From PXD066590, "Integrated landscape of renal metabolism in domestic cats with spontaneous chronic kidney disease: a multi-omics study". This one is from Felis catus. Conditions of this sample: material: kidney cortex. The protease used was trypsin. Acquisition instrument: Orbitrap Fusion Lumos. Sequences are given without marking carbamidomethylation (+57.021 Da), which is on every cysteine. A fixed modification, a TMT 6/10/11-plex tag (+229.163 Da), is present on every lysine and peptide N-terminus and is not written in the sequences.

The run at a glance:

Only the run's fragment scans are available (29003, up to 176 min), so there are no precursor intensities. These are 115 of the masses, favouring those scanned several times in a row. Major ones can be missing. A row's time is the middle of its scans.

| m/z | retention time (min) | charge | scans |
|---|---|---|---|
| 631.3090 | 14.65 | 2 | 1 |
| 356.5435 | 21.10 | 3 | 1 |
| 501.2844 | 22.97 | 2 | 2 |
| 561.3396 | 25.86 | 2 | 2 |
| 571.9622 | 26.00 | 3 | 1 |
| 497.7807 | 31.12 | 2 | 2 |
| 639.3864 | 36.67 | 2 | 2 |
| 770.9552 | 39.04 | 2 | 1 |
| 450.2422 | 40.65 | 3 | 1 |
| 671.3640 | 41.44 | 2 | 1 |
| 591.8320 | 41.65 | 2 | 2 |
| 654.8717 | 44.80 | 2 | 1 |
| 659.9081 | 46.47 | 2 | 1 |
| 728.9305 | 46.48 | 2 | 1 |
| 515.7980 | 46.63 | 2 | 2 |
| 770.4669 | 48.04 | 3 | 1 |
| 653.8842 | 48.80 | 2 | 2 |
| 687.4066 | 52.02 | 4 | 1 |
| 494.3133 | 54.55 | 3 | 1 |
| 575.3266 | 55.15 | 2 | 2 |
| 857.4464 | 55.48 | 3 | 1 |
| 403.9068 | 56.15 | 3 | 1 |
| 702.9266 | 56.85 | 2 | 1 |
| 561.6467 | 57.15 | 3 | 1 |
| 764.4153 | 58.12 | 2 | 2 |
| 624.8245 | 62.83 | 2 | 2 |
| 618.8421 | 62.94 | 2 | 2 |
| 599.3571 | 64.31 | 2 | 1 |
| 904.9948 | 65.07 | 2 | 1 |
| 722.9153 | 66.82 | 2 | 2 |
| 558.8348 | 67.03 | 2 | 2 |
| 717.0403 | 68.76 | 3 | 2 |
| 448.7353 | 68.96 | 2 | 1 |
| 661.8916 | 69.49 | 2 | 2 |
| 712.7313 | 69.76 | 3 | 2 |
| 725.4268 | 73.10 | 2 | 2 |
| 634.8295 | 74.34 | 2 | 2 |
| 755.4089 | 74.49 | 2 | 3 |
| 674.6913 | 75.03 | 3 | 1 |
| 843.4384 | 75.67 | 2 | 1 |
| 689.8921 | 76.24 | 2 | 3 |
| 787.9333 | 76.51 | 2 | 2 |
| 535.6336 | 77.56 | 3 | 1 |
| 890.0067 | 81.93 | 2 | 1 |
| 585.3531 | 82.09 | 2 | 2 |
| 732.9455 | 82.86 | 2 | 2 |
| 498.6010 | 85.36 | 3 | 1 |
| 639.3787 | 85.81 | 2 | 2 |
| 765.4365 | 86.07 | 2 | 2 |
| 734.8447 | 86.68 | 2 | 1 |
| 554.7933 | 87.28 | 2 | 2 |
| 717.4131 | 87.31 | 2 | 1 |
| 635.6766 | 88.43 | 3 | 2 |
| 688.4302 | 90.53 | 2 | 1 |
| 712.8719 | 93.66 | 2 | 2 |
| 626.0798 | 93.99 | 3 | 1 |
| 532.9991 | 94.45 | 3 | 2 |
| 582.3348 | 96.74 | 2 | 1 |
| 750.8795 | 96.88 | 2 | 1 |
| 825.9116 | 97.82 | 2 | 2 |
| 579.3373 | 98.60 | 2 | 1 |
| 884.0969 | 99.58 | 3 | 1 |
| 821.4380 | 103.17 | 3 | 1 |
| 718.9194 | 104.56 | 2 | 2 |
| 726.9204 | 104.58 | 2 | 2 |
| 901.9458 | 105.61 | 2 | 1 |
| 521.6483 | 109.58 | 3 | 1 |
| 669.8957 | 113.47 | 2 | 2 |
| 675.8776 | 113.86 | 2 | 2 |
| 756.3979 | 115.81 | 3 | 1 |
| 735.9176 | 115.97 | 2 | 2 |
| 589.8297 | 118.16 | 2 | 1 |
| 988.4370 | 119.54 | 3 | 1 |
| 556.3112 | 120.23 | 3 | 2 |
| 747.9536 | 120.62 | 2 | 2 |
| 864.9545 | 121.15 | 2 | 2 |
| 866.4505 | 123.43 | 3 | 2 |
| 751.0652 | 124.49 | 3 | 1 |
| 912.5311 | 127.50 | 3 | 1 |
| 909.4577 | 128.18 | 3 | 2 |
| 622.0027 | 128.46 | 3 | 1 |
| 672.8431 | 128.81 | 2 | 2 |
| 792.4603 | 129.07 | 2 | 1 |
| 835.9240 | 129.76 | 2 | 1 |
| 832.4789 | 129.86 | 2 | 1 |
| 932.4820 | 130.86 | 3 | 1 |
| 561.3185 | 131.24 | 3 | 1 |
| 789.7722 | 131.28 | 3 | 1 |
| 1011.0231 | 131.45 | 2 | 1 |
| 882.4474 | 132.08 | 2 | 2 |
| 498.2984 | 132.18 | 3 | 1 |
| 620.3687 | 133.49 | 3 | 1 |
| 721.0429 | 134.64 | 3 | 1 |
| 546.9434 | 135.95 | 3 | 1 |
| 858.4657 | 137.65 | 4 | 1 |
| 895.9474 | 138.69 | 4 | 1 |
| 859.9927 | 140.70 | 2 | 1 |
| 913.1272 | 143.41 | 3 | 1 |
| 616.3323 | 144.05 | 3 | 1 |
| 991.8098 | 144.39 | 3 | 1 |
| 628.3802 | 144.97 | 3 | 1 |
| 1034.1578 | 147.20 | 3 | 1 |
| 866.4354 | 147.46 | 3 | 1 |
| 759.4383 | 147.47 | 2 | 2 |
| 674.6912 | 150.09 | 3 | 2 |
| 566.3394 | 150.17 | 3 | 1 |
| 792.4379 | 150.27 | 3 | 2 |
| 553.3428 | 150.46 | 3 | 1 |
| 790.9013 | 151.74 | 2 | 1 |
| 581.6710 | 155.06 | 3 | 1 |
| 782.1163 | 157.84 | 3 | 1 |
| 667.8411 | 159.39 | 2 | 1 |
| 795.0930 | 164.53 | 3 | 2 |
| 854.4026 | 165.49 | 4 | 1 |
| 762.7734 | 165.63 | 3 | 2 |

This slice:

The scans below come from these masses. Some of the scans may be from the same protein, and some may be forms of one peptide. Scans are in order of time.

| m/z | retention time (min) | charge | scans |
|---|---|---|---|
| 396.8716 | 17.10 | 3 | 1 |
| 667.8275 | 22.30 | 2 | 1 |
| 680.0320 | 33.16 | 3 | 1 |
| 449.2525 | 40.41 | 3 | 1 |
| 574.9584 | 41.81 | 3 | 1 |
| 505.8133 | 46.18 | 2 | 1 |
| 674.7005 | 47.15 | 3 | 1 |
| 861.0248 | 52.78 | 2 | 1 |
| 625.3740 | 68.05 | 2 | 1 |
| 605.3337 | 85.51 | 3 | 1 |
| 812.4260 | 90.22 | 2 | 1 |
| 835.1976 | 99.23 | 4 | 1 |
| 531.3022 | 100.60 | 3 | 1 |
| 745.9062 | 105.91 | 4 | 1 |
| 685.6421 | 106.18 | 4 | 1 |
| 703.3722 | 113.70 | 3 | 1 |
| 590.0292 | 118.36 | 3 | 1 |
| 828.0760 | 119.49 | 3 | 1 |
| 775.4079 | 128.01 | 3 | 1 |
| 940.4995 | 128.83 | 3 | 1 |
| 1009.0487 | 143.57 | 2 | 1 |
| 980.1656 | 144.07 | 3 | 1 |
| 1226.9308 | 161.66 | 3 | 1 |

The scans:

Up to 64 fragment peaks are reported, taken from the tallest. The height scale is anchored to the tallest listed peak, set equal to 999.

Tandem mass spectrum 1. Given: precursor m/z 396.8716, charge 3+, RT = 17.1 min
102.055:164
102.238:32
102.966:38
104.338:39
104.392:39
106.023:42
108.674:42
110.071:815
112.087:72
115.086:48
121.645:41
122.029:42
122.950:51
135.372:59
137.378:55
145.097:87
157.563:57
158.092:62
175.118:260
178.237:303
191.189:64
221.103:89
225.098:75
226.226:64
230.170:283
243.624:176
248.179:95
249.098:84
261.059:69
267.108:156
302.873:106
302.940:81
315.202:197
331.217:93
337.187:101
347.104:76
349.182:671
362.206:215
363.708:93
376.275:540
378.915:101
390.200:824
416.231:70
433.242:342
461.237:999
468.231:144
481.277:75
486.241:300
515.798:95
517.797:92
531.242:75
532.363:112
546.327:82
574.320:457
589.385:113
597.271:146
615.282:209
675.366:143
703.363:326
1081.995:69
Annotated peaks:
ion	m/z
y1 +R	175.118
y3 +SS	349.182
y4 +H	486.241
y4++	243.624
y5 +E	615.282
b1 +C	390.200
b2 +A	461.237
b3 +I	574.320
b4 +E	703.363
y1-NH3	158.092
y4-H2O	468.231
y5-H2O	597.271
a1	362.206
a2	433.242
a3	546.327
a4	675.366
internal HS	225.098
internal EH-H2O	249.098
internal EH	267.108
immonium E	102.055
immonium H	110.071
immonium R-NH3	112.087
cleaved tag	230.170
Ranked matches:
1. CAIEHSSR: 99%
From: Catalase (CAT, A0ABI7Z787)

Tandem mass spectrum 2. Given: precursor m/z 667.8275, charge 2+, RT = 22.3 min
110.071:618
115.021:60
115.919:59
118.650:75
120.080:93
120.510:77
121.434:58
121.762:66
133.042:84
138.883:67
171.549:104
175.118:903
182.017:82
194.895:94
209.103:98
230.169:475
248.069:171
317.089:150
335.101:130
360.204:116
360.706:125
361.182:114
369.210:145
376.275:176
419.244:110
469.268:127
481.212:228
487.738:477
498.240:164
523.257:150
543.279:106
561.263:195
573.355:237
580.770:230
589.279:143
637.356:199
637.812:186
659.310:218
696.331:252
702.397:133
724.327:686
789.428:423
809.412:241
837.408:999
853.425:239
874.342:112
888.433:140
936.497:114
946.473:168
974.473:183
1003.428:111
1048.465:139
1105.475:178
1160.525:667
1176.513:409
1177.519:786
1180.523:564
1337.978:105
Annotated peaks:
ion	m/z
y1 +R	175.118
y3 +AD	361.182
y4 +H	498.240
y8	888.433
y9 +C	1048.465
b4	561.263
b5 +Y	724.327
b6 +L	837.408
b7 +H	974.473
b7++	487.738
b8++ +A	523.257
b9 +D	1160.525
b9++	580.770
y4-NH3	481.212
a5	696.331
a6	809.412
a7	946.473
precursor-NH3++	659.310
internal HA	209.103
immonium H	110.071
immonium C(cam)	133.042
cleaved tag	230.169
Ranked matches:
1. GCGGYLHADR: 99%
From: Cubilin (CUBN, A0ABI7YTC7)

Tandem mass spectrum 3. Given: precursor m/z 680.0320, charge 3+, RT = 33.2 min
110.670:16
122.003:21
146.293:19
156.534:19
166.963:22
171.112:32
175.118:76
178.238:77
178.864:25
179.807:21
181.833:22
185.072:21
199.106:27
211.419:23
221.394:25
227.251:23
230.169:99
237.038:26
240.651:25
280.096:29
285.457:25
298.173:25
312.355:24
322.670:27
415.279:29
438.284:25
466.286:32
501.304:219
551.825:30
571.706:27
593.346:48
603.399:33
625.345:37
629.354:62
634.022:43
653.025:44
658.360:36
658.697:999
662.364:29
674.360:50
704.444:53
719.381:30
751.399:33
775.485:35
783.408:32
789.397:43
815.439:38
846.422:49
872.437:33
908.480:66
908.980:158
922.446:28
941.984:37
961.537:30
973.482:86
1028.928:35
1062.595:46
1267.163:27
Annotated peaks:
ion	m/z
y1 +R	175.118
y6	658.360
y7 +M	789.397
b3++ +LKE	415.279
b5++ +GD	501.304
b6++ +T	551.825
b7++ +M[Oxidation]	625.345
b9++ +MG	719.381
b10++ +Q	783.408
y8-CH4SO	872.437
y9-CH4SO	973.482
precursor-CH4SO+++	658.697
precursor-NH3+++	674.360
cleaved tag	230.169
Ranked matches:
1. LKEGDTM[Oxidation]MGQQVAR: 98%
From: Prostaglandin reductase 1 (PTGR1, A0ABI7WHF4)

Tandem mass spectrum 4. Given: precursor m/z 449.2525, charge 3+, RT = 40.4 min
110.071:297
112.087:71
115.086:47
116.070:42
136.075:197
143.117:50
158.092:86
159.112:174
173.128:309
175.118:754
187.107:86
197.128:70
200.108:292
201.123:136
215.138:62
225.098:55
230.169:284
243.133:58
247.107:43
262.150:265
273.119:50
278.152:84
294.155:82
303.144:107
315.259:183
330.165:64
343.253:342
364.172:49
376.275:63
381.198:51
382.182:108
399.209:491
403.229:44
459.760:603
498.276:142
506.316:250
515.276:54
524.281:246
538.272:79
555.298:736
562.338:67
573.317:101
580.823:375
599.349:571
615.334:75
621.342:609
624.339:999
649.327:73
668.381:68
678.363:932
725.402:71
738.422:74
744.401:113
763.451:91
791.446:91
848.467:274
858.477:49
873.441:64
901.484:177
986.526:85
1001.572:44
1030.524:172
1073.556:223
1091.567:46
Annotated peaks:
ion	m/z
y1 +R	175.118
y2 +S	262.150
y3 +H	399.209
y3++	200.108
y4 +V	498.276
y5 +G	555.298
y5++	278.152
y6 +L	668.381
y7 +G	725.402
b1 +I	343.253
b2 +Y	506.316
b3 +D	621.342
b4 +G	678.363
b5 +L	791.446
b6 +G	848.467
y1-NH3	158.092
y3-H2O	381.198
y3-NH3	382.182
y5-NH3	538.272
a1	315.259
a5	763.451
internal HS	225.098
internal GVH	294.155
immonium H	110.071
immonium R-NH3	112.087
immonium Y	136.075
cleaved tag	230.169
Ranked matches:
1. IYDGLGVHSR: 99%
From: Cubilin (CUBN, A0ABI7YTC7)

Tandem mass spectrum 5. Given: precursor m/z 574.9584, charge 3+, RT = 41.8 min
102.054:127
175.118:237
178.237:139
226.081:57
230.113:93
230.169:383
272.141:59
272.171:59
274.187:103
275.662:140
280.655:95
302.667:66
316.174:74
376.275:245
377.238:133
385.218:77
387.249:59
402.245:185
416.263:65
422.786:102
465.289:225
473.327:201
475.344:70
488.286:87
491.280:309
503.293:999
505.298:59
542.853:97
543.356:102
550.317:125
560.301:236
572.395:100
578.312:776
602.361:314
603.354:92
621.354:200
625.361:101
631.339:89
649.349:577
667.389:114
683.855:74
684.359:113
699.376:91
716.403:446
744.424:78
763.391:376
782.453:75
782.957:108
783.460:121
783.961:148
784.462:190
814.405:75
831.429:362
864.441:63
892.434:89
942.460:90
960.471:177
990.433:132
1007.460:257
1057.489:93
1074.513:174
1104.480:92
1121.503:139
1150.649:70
Annotated peaks:
ion	m/z
y1 +R	175.118
y2 +V	274.187
y3 +Q	402.245
y4 +T	503.293
y5 +V	602.361
y6 +N	716.403
y7 +D	831.429
y8 +E	960.471
y9 +N	1074.513
b1 +F	377.238
b2 +N	491.280
b3 +S	578.312
b4 +A	649.349
b5 +N	763.391
b6 +E	892.434
b7 +D	1007.460
b8 +N	1121.503
y3-NH3	385.218
y6-NH3	699.376
y7-NH3	814.405
y8-H2O	942.460
y9-NH3	1057.489
b3-H2O	560.301
b4-H2O	631.339
b7-NH3	990.433
b8-NH3	1104.480
a3	550.317
a4	621.354
a6	864.441
internal TQ	230.113
immonium E	102.054
cleaved tag	230.169
Ranked matches:
1. FNSANEDNVTQVR: 99%
From: Catalase (CAT, A0ABI7Z787)

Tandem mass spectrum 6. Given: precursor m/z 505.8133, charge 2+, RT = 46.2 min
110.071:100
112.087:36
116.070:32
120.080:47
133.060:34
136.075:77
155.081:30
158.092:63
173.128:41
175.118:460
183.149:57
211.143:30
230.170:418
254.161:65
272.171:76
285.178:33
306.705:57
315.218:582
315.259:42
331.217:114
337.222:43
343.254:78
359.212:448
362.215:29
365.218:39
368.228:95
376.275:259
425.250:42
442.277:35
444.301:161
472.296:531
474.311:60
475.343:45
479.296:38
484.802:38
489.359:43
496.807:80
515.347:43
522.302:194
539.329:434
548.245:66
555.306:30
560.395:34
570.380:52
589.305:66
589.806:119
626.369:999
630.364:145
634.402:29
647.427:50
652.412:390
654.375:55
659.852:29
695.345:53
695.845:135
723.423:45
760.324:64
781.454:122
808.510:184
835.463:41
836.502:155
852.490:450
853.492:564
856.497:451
Annotated peaks:
ion	m/z
y1 +R	175.118
y4 +GPI	442.277
y5 +P	539.329
y6 +I	652.412
b1 +E	359.212
b2 +I	472.296
b4 +PG	626.369
b5 +P	723.423
b6 +I	836.502
y1-NH3	158.092
y3-NH3	368.228
y4-NH3	425.250
y5-NH3	522.302
a1	331.217
a2	444.301
a6	808.510
precursor-H2O++	496.807
internal PG	155.081
internal IP-CO	183.149
internal IP	211.143
internal IPGP	365.218
immonium R-NH3	112.087
cleaved tag	230.170
Ranked matches:
1. EIPGPIR: 99%
From: Cubilin (CUBN, A0ABI7YTC7)

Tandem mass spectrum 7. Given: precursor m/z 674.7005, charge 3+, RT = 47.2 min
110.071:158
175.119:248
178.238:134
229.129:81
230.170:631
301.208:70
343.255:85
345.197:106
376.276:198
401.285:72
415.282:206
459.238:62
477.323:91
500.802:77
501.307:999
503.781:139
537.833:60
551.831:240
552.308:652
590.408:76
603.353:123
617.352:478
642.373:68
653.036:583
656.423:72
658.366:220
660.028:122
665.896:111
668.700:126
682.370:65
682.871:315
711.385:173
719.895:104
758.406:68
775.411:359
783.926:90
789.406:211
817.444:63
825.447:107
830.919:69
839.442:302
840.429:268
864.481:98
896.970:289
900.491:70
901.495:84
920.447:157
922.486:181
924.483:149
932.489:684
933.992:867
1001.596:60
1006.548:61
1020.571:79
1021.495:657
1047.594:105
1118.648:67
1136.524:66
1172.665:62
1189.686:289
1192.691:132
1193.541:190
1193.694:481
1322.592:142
Compared with scan 3, this peptide measures about 15.99 Da lighter. The peaks in common include scan 3's b3++, b5++, b6++, y1, y6 and y7. Shifted by that mass, divided by the ion's charge: that scan's b7++ to 617.352, b9++ to 711.385, b10++ to 775.411.
Annotated peaks:
ion	m/z
y1 +R	175.119
y6	658.366
y7 +M	789.406
y8 +M	920.447
y9 +T	1021.495
y10 +D	1136.524
y11 +G	1193.541
y12 +E	1322.592
y13++ +K	840.429
b1 +L	343.255
b3++ +KE	415.282
b5++ +GD	501.307
b6++ +T	551.831
b7++ +M	617.352
b8++ +M	682.871
b9++ +G	711.385
b10++ +Q	775.411
b11++ +Q	839.442
y2-NH3	229.129
precursor-H2O+++	668.700
cleaved tag	230.170
Ranked matches:
1. LKEGDTMMGQQVAR: 99%
From: Prostaglandin reductase 1 (PTGR1, A0ABI7WHF4)

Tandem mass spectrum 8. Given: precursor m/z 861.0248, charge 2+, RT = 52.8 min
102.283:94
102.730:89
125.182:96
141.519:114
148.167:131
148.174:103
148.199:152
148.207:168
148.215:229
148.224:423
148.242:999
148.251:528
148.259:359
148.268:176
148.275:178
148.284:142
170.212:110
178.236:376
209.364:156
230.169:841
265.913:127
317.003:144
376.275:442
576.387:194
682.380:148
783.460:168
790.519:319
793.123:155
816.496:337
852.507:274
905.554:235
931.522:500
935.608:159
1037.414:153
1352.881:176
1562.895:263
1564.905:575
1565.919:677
Annotated peaks:
ion	m/z
y1 +K	376.275
y3 +SL	576.387
y5 +IT	790.519
y6 +D	905.554
b3 +NKD	816.496
b4 +D	931.522
precursor-NH3++	852.507
cleaved tag	230.169
Ranked matches:
1. NKDDITSLK: 98%
From: Cubilin (CUBN, A0ABI7YTC7)

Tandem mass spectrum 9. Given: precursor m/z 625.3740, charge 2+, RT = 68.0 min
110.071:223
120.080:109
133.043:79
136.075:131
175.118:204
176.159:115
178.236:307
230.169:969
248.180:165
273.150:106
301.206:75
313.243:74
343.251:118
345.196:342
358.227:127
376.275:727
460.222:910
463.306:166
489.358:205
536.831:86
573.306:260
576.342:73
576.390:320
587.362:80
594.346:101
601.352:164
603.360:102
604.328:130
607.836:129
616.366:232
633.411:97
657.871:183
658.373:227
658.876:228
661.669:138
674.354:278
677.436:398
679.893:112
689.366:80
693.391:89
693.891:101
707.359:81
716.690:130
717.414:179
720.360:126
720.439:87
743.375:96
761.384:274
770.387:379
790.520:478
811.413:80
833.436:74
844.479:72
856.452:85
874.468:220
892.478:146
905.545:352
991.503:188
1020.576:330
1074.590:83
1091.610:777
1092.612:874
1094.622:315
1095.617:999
Relative to scan 8, this peptide measures about 471.30 Da lighter. Recurring here: that scan's y1, y3, y5 and y6. Moved by the same mass: that scan's b3 to 345.196 (b1 here), b4 to 460.222 (b2 here).
Annotated peaks:
ion	m/z
y1 +K	376.275
y2 +L	489.358
y3 +S	576.390
y4 +T	677.436
y5 +I	790.520
y6 +D	905.545
b1 +D	345.196
b2 +D	460.222
b3 +I	573.306
b4 +T	674.354
b5 +S	761.384
b6 +L	874.468
b5-H2O	743.375
b6-H2O	856.452
precursor-H2O++	616.366
cleaved tag	230.169
Ranked matches:
1. DDITSLK: 99%
From: Cubilin (CUBN, A0ABI7YTC7)

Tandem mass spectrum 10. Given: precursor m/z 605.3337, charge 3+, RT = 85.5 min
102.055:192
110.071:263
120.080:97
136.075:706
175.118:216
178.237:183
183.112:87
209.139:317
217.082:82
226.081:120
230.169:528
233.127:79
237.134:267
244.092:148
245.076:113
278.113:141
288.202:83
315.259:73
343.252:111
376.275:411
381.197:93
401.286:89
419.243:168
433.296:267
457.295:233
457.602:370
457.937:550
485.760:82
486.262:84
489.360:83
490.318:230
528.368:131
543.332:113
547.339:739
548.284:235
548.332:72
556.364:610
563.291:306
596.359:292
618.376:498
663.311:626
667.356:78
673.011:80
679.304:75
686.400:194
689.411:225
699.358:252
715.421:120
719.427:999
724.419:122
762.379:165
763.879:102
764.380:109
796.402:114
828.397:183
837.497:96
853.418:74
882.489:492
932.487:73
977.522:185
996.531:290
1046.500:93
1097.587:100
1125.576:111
Annotated peaks:
ion	m/z
y1 +K	376.275
y2 +N	490.318
y3 +G	547.339
y4 +A	618.376
y5 +A	689.411
y8++ +YNE	548.284
b1 +I	343.252
b2 +N	457.295
b3 +V	556.364
b4 +Y	719.427
b5 +Y	882.489
b6 +N	996.531
b7 +E	1125.576
a1	315.259
a3	528.368
a7	1097.587
internal NE-H2O	226.081
internal NE	244.092
internal YN	278.113
immonium E	102.055
immonium Y	136.075
cleaved tag	230.169
Ranked matches:
1. INVYYNEAAGNK: 99%
From: a variant or close relative of Tubulin beta chain (TUBB4B, A0ABI8AL25)

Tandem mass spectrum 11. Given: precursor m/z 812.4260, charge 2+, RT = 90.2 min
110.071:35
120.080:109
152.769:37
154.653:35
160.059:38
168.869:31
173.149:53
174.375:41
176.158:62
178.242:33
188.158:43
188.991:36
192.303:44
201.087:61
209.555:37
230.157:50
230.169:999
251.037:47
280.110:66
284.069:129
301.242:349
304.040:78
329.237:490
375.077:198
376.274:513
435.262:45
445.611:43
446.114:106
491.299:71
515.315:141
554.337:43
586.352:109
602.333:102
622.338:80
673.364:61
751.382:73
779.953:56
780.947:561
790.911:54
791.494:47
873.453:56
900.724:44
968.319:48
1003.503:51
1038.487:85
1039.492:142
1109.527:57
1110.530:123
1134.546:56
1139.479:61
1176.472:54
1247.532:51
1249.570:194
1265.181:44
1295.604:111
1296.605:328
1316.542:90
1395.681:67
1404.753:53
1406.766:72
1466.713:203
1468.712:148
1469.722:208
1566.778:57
Annotated peaks:
ion	m/z
y1 +K	376.274
y2 +D	491.299
y3 +M	622.338
y4 +E	751.382
y7 +GTE	1038.487
y8 +A	1109.527
y9 +W	1295.604
b1 +V	329.237
b2 +W	515.315
b3 +A	586.352
b6 +GTE	873.453
a1	301.242
cleaved tag	230.169
Ranked matches:
1. VWAGTEEMDK: 99%
From: Cubilin (CUBN, A0ABI7YTC7)

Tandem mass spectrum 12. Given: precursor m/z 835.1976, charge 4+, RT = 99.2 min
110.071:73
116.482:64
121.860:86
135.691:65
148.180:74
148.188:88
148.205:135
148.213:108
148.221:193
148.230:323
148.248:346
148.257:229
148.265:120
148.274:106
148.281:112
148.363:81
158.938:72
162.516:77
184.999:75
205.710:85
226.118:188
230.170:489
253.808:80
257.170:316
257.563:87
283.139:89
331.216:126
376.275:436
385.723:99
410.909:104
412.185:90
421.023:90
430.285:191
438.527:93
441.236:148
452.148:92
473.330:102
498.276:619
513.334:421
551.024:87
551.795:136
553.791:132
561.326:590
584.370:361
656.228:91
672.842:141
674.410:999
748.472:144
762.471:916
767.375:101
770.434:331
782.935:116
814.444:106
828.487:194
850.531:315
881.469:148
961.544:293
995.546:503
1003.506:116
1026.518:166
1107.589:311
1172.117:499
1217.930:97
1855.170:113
Annotated peaks:
ion	m/z
y1 +K	376.275
y2 +H	513.334
y2++	257.170
y3 +A	584.370
y5 +GE	770.434
y5++	385.723
y7 +PQ	995.546
y7++	498.276
b1 +T	331.216
b2 +V	430.285
b3 +M	561.326
b4 +I	674.410
b6 +PG	828.487
b10++	762.471
b14++	961.544
b16++ +YE	1107.589
b17++ +E	1172.117
y6-NH3	881.469
y6-NH3++	441.236
y8-H2O++	553.791
internal PQ	226.118
internal GPQ	283.139
internal EPQG	412.185
internal PGPQLK	850.531
immonium H	110.071
cleaved tag	230.170
Ranked matches:
1. TVMIPGPQLKPGEDYEEPQGEAHK: 99%
From: Large ribosomal subunit protein mL45 (MRPL45, A0ABI7XXR6)

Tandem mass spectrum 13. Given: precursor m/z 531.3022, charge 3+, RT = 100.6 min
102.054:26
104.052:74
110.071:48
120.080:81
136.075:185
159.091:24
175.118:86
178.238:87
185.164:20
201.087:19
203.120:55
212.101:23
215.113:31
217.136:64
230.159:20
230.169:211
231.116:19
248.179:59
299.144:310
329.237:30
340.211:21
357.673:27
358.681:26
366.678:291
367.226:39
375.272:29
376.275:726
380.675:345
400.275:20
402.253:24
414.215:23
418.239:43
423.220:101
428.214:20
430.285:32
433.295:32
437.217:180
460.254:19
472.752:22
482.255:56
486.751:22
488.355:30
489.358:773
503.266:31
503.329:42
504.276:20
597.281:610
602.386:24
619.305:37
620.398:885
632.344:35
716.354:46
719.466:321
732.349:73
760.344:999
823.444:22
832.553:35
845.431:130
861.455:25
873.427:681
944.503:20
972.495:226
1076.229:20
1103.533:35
Annotated peaks:
ion	m/z
y1 +K	376.275
y2 +L	489.358
y3 +M	620.398
y4 +V	719.466
y5 +L	832.553
b1 +H	367.226
b2 +D	482.255
b3 +D	597.281
b3++	299.144
b4 +Y	760.344
b4++	380.675
b5 +L	873.427
b5++	437.217
b6 +V	972.495
b6++	486.751
b7 +M	1103.533
y3-H2O	602.386
b5-H2O++	428.214
a4	732.349
a5	845.431
a6	944.503
internal VM-CO	203.120
internal VM	231.116
immonium M	104.052
immonium H	110.071
immonium Y	136.075
cleaved tag	230.169
Ranked matches:
1. HDDYLVMLK: 99%
From: RNA transcription, translation and transport factor protein (RTRAF, A0ABI7WF16)

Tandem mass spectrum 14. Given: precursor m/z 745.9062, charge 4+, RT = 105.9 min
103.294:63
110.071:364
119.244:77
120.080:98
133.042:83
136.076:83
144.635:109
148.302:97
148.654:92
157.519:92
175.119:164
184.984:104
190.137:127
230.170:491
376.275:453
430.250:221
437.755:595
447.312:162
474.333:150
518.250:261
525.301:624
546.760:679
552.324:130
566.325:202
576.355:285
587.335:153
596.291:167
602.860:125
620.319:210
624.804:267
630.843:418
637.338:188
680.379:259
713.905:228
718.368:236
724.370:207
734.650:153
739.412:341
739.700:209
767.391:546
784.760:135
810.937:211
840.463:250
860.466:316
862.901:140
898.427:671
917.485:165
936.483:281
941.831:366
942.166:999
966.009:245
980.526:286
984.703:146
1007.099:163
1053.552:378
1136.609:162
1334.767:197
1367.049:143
Annotated peaks:
ion	m/z
y1 +R	175.119
y7++	525.301
y13++	810.937
y14++ +V	860.466
y18++	1053.552
b4++	437.755
b7++ +GSL	566.325
b8++ +E	630.843
b9++ +V	680.379
b15++	966.009
cleaved tag	230.170
Ranked matches:
1. GDKDGSLEVTGQLGDVMKESAR picked at isotope +1: 90%
From: Lon protease homolog, mitochondrial (LONP1, A0ABI7ZML1)

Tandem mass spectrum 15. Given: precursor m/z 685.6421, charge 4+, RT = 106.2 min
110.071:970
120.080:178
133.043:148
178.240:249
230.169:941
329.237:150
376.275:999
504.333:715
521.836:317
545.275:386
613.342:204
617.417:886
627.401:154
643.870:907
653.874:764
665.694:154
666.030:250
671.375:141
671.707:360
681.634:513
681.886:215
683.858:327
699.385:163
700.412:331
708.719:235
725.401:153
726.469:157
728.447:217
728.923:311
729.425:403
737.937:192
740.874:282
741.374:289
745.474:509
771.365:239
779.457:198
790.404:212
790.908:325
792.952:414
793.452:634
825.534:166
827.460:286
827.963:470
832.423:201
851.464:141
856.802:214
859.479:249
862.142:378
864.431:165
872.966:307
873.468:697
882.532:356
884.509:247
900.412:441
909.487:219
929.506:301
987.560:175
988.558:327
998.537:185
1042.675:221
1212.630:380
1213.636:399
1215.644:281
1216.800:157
Annotated peaks:
ion	m/z
y1 +K	376.275
y2 +Q	504.333
y3 +I	617.417
y4 +Q	745.474
y5 +H	882.532
b5++	521.836
b7++ +ED	643.870
b8++ +L	700.412
b9++ +G	728.923
b10++ +Q	792.952
b11++ +C	872.966
b12++ +L	929.506
b13+++ +H	665.694
y4-NH3	728.447
immonium H	110.071
immonium C(cam)	133.043
cleaved tag	230.169
b13+++ iso1	666.030
b9++ iso1	729.425
b10++ iso1	793.452
Ranked matches:
1. IKLNDEDLGQCLHQIQK: 99%
From: Cubilin (CUBN, A0ABI7YTC7)

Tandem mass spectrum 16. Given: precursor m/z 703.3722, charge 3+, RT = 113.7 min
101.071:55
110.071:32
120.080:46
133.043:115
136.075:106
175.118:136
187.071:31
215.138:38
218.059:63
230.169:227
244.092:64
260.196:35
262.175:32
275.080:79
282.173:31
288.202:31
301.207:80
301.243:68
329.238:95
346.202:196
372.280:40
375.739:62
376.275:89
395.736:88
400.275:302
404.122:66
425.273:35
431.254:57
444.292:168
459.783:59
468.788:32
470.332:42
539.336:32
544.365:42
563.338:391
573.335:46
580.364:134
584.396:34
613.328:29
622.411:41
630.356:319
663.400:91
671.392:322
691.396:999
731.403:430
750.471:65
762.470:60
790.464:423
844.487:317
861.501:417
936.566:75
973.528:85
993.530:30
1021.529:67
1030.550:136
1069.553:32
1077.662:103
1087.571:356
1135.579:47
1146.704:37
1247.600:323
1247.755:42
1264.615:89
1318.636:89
Annotated peaks:
ion	m/z
y1 +R	175.118
y2 +I	288.202
y4 +GV	444.292
y5 +E	573.335
y6 +G	630.356
y7 +T	731.403
y8 +L	844.487
y9 +E	973.528
y10 +G	1030.550
y11 +G	1087.571
y12 +C	1247.600
y13 +A	1318.636
b1 +A	301.207
b2 +V	400.275
b3 +Y	563.338
b4 +Q	691.396
b5 +V	790.464
b6 +A	861.501
b7 +C	1021.529
b9 +GG	1135.579
b10 +E	1264.615
y6-NH3	613.328
y11-H2O	1069.553
a2	372.280
a4	663.400
a5	762.470
a7	993.530
internal GE	187.071
internal LT	215.138
internal CG	218.059
internal GGE	244.092
internal CGG	275.080
internal CGGE	404.122
immonium Q	101.071
immonium C(cam)	133.043
immonium Y	136.075
cleaved tag	230.169
Ranked matches:
1. AVYQVACGGELTGEGVIR: 99%
From: Cubilin (CUBN, A0ABI7YTC7)

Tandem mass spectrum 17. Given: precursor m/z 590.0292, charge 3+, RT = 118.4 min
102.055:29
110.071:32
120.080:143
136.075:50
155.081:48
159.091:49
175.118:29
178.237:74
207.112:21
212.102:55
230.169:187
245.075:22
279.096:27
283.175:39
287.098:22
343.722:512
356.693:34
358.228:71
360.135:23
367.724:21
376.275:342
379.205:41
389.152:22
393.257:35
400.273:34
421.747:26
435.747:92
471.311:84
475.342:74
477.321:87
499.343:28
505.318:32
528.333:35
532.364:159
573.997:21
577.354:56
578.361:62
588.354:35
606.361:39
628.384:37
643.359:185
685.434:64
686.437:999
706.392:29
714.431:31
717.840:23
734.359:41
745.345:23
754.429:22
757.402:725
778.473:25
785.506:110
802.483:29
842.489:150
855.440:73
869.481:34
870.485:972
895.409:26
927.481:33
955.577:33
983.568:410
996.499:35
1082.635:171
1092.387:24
Annotated peaks:
ion	m/z
y1 +K	376.275
y2 +V	475.342
y3 +G	532.364
y5 +PG	686.437
y5++	343.722
y6 +V	785.506
y6++	393.257
b1 +Q	358.228
b2 +I	471.311
b3 +G	528.333
b4 +D	643.359
b5 +N	757.402
b6 +L	870.485
b7 +I	983.568
b8 +V	1082.635
a6	842.489
a7	955.577
internal PG	155.081
internal PGG	212.102
internal GDN	287.098
cleaved tag	230.169
Ranked matches:
1. QIGDNLIVPGGVK: 99%
From: Amidohydrolase-related domain-containing protein (DPYSL3, A0ABI7Z0G8)

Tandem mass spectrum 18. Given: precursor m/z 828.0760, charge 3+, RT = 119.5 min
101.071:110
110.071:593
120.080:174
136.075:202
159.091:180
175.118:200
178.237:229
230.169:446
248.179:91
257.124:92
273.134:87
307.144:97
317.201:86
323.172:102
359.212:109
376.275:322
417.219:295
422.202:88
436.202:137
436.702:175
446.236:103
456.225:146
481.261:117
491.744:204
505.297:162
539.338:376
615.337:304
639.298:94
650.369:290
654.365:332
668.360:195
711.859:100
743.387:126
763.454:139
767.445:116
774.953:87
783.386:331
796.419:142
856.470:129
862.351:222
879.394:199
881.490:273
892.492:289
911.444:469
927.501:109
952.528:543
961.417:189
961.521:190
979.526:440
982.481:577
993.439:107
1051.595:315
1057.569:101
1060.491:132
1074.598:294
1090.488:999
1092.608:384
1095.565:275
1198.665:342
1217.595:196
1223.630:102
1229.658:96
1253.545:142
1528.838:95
Annotated peaks:
ion	m/z
y1 +R	175.118
y3 +NQ	417.219
y7	879.394
y8 +N	993.439
y9 +P	1090.488
y10 +Y	1253.545
b1 +S	317.201
b4 +YGL	650.369
b5 +L	763.454
b6 +E	892.492
b7 +S	979.526
b8 +I	1092.608
b9 +H	1229.658
b9++	615.337
b7-H2O	961.521
b8-H2O	1074.598
immonium Q	101.071
immonium H	110.071
immonium Y	136.075
cleaved tag	230.169
Ranked matches:
1. SYGLLESIHYPNPYSDNQR: 99%
From: Cubilin (CUBN, A0ABI7YTC7)

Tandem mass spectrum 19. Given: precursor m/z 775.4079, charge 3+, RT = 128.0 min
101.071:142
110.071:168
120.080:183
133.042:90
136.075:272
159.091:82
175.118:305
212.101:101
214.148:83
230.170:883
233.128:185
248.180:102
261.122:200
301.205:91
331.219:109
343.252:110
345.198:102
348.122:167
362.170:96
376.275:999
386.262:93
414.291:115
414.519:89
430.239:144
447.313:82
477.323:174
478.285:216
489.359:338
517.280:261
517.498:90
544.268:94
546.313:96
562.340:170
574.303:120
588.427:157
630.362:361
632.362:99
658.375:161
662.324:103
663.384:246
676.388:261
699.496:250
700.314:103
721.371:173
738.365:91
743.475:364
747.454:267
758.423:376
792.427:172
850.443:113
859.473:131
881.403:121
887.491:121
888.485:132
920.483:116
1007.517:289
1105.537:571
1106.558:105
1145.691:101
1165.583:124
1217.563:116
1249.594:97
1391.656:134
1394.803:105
Annotated peaks:
ion	m/z
y1 +K	376.275
y3 +GE	562.340
y4 +T	663.384
y5 +E	792.427
y6 +Q	920.483
y7 +S	1007.517
b1 +D	345.198
b3 +TA	517.280
b4 +I	630.362
b5 +Q	758.423
b6 +T	859.473
b8 +MD	1105.537
internal TMD	348.122
immonium Q	101.071
cleaved tag	230.170
Ranked matches:
1. DTAIQTMDLVSQETGEK: 99%
From: non-specific serine/threonine protein kinase (SLK, A0ABI7VZE5)

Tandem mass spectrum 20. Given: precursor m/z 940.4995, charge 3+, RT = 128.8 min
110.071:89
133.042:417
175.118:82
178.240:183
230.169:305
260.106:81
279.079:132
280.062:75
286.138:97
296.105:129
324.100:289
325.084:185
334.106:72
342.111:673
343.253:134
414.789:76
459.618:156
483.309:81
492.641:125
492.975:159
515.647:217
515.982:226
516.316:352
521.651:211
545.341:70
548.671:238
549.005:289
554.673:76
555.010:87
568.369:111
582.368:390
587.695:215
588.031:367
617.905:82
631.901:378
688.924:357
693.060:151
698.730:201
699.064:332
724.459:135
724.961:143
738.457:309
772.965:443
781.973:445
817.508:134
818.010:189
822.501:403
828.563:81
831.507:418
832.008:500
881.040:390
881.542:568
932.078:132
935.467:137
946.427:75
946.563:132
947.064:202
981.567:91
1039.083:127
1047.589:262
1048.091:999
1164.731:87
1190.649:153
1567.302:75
Annotated peaks:
ion	m/z
y2 +CY	342.111
b1 +L	343.253
b4 +AGK	828.563
b4++	414.789
b7++ +PTH	582.368
b8++ +V	631.901
b9++ +N	688.924
b10++ +V	738.457
b11++ +S	781.973
b12++ +V	831.507
b13++ +V	881.040
b14++ +M	946.563
b16++ +SD	1047.589
y2-H2O	324.100
b11-H2O++	772.965
b12-H2O++	822.501
b15-NH3++	981.567
b16-NH3++	1039.083
internal VEG	286.138
internal MSD	334.106
immonium H	110.071
immonium C(cam)	133.042
cleaved tag	230.169
b12++ iso1	832.008
b13++ iso1	881.542
b14++ iso1	947.064
Ranked matches:
1. LAGKPTHVNVSVVMSDVEGVCY: 99%
From: IgA constant region (A0A291NGR8)

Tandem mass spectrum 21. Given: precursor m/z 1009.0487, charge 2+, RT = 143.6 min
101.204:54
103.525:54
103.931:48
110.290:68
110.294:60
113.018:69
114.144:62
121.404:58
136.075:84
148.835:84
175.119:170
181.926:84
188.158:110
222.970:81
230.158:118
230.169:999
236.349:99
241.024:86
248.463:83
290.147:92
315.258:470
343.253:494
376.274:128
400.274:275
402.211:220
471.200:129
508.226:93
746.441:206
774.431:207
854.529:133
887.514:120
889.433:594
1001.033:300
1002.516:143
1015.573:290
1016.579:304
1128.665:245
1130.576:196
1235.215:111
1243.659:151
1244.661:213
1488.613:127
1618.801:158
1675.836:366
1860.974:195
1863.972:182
Annotated peaks:
ion	m/z
y1 +R	175.119
y7	889.433
y8 +I	1002.516
y9 +Q	1130.576
y10 +L	1243.659
b1 +L	343.253
b2 +G	400.274
b5 +PNY	774.431
b6 +L	887.514
b7 +Q	1015.573
b8 +I	1128.665
y3-NH3	402.211
a1	315.258
a5	746.441
internal PVNC	471.200
immonium Y	136.075
cleaved tag	230.169
b7 iso1	1016.579
y10 iso1	1244.661
Ranked matches:
1. LGPNYLQIPVNCPFR: 99%
From: Catalase (CAT, A0ABI7Z787)

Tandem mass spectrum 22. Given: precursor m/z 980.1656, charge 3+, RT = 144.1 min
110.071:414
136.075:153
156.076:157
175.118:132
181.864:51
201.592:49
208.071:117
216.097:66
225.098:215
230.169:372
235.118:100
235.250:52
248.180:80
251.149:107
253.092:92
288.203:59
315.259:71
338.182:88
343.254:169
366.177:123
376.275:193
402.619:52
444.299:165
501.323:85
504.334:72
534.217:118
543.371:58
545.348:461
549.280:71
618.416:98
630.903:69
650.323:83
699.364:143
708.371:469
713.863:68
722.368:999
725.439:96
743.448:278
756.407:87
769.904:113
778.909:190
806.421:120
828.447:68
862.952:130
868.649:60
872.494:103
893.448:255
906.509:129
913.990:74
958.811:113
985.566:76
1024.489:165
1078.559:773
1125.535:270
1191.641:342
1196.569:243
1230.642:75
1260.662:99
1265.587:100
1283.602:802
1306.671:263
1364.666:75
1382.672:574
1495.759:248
Annotated peaks:
ion	m/z
y1 +R	175.118
y2 +L	288.203
y4 +TC	549.280
y5 +T	650.323
y7 +GV	806.421
y8 +S	893.448
y9 +M	1024.489
y10 +T	1125.535
y11 +A	1196.569
y12 +S	1283.602
y13 +V	1382.672
y14 +L	1495.759
b1 +L	343.254
b2 +T	444.299
b3 +T	545.348
b5 +PT	743.448
b6 +Y	906.509
b8 +GD	1078.559
b9 +L	1191.641
b10 +N[Deamidated]	1306.671
b11++ +H	722.368
b12++ +L	778.909
b13++ +V	828.447
y12-H2O	1265.587
y13-H2O	1364.666
b5-H2O	725.439
b12-H2O++	769.904
b14-H2O++	862.952
a1	315.259
internal N[Deamidated]H-CO	225.098
internal HL	251.149
internal N[Deamidated]H	253.092
internal LN[Deamidated]H	366.177
internal PTYGD	534.217
immonium H	110.071
immonium Y	136.075
cleaved tag	230.169
Ranked matches:
1. LTTPTYGDLN[Deamidated]HLVSATMSGVTTCLR: 99%
From: Tubulin beta chain (TUBB4B, A0ABI8AL25)

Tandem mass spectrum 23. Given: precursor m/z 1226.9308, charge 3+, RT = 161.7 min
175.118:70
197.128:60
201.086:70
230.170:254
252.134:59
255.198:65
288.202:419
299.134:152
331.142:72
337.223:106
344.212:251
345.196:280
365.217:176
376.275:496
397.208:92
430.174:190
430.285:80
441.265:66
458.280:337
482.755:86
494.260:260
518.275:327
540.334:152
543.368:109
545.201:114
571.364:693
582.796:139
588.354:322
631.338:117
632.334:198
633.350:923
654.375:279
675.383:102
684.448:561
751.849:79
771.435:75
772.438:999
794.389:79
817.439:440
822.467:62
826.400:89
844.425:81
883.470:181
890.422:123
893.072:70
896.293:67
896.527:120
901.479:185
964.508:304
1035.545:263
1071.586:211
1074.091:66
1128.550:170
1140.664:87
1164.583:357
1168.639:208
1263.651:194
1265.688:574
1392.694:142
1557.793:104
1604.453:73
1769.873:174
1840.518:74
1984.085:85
Annotated peaks:
ion	m/z
y1 +K	376.275
y3 +PD	588.354
y4 +S	675.383
y5 +P	772.438
y6 +E	901.479
y8 +GI	1071.586
y9 +P	1168.639
y10 +P	1265.688
y10++	633.350
b1 +N	344.212
b2 +P	441.265
b3 +V	540.334
b4 +N	654.375
b5 +Y	817.439
b6 +F	964.508
b7 +A	1035.545
b8 +E	1164.583
b9 +V	1263.651
b10 +E	1392.694
y6-H2O	883.470
internal PV	197.128
internal AE	201.086
internal PPG	252.134
internal PSN	299.134
internal QMA	331.142
internal PPGI	365.217
internal PGIE	397.208
internal PSNM	430.174
internal PPGIE	494.260
cleaved tag	230.170
Ranked matches:
1. NPVNYFAEVEQMAFDPSNMPPGIEPSPDK: 99%
From: Catalase (CAT, A0ABI7Z787)

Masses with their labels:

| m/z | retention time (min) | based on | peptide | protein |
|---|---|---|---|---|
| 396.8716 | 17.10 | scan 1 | CAIEHSSR | CAT |
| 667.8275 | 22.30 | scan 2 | GCGGYLHADR | CUBN |
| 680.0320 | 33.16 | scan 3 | LKEGDTM[Oxidation]MGQQVAR | PTGR1 |
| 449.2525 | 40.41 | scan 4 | IYDGLGVHSR | CUBN |
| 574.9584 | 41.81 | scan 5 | FNSANEDNVTQVR | CAT |
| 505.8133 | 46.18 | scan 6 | EIPGPIR | CUBN |
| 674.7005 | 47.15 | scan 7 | LKEGDTMMGQQVAR | PTGR1 |
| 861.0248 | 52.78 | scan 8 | NKDDITSLK | CUBN |
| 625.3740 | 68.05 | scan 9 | DDITSLK | CUBN |
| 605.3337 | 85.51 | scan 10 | INVYYNEAAGNK | a variant or close relative of TUBB4B |
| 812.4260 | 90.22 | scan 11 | VWAGTEEMDK | CUBN |
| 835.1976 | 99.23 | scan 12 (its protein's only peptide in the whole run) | TVMIPGPQLKPGEDYEEPQGEAHK | MRPL45 (rests on one peptide) |
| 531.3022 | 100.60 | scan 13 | HDDYLVMLK | RTRAF |
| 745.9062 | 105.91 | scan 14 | GDKDGSLEVTGQLGDVMKESAR picked at isotope +1 | LONP1 |
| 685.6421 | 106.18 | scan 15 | IKLNDEDLGQCLHQIQK | CUBN |
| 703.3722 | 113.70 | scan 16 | AVYQVACGGELTGEGVIR | CUBN |
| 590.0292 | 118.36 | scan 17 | QIGDNLIVPGGVK | DPYSL3 |
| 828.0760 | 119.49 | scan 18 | SYGLLESIHYPNPYSDNQR | CUBN |
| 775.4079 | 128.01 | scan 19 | DTAIQTMDLVSQETGEK | SLK |
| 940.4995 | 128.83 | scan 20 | LAGKPTHVNVSVVMSDVEGVCY | IgA constant region (A0A291NGR8) |
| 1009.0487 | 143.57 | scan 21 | LGPNYLQIPVNCPFR | CAT |
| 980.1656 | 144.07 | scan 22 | LTTPTYGDLN[Deamidated]HLVSATMSGVTTCLR | TUBB4B |
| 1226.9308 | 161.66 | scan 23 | NPVNYFAEVEQMAFDPSNMPPGIEPSPDK | CAT |

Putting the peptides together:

- Scans 1, 5, 21 and 23: 4 peptides of Catalase (CAT, A0ABI7Z787). These scans cover residues 371-399, 416-430, 467-474 and 482-494 of its 577 residues.
- Scans 2, 4, 6, 8, 9, 11, 15, 16 and 18: 9 peptides of Cubilin (CUBN, A0ABI7YTC7). These scans cover residues 68-93, 807-824, 1284-1302, 1909-1918, 2054-2060, 2088-2097 and 2864-2873 of its 3620 residues.
- Scans 10 and 22: 2 peptides of Tubulin beta chain (TUBB4B, A0ABI8AL25) or of its close relatives.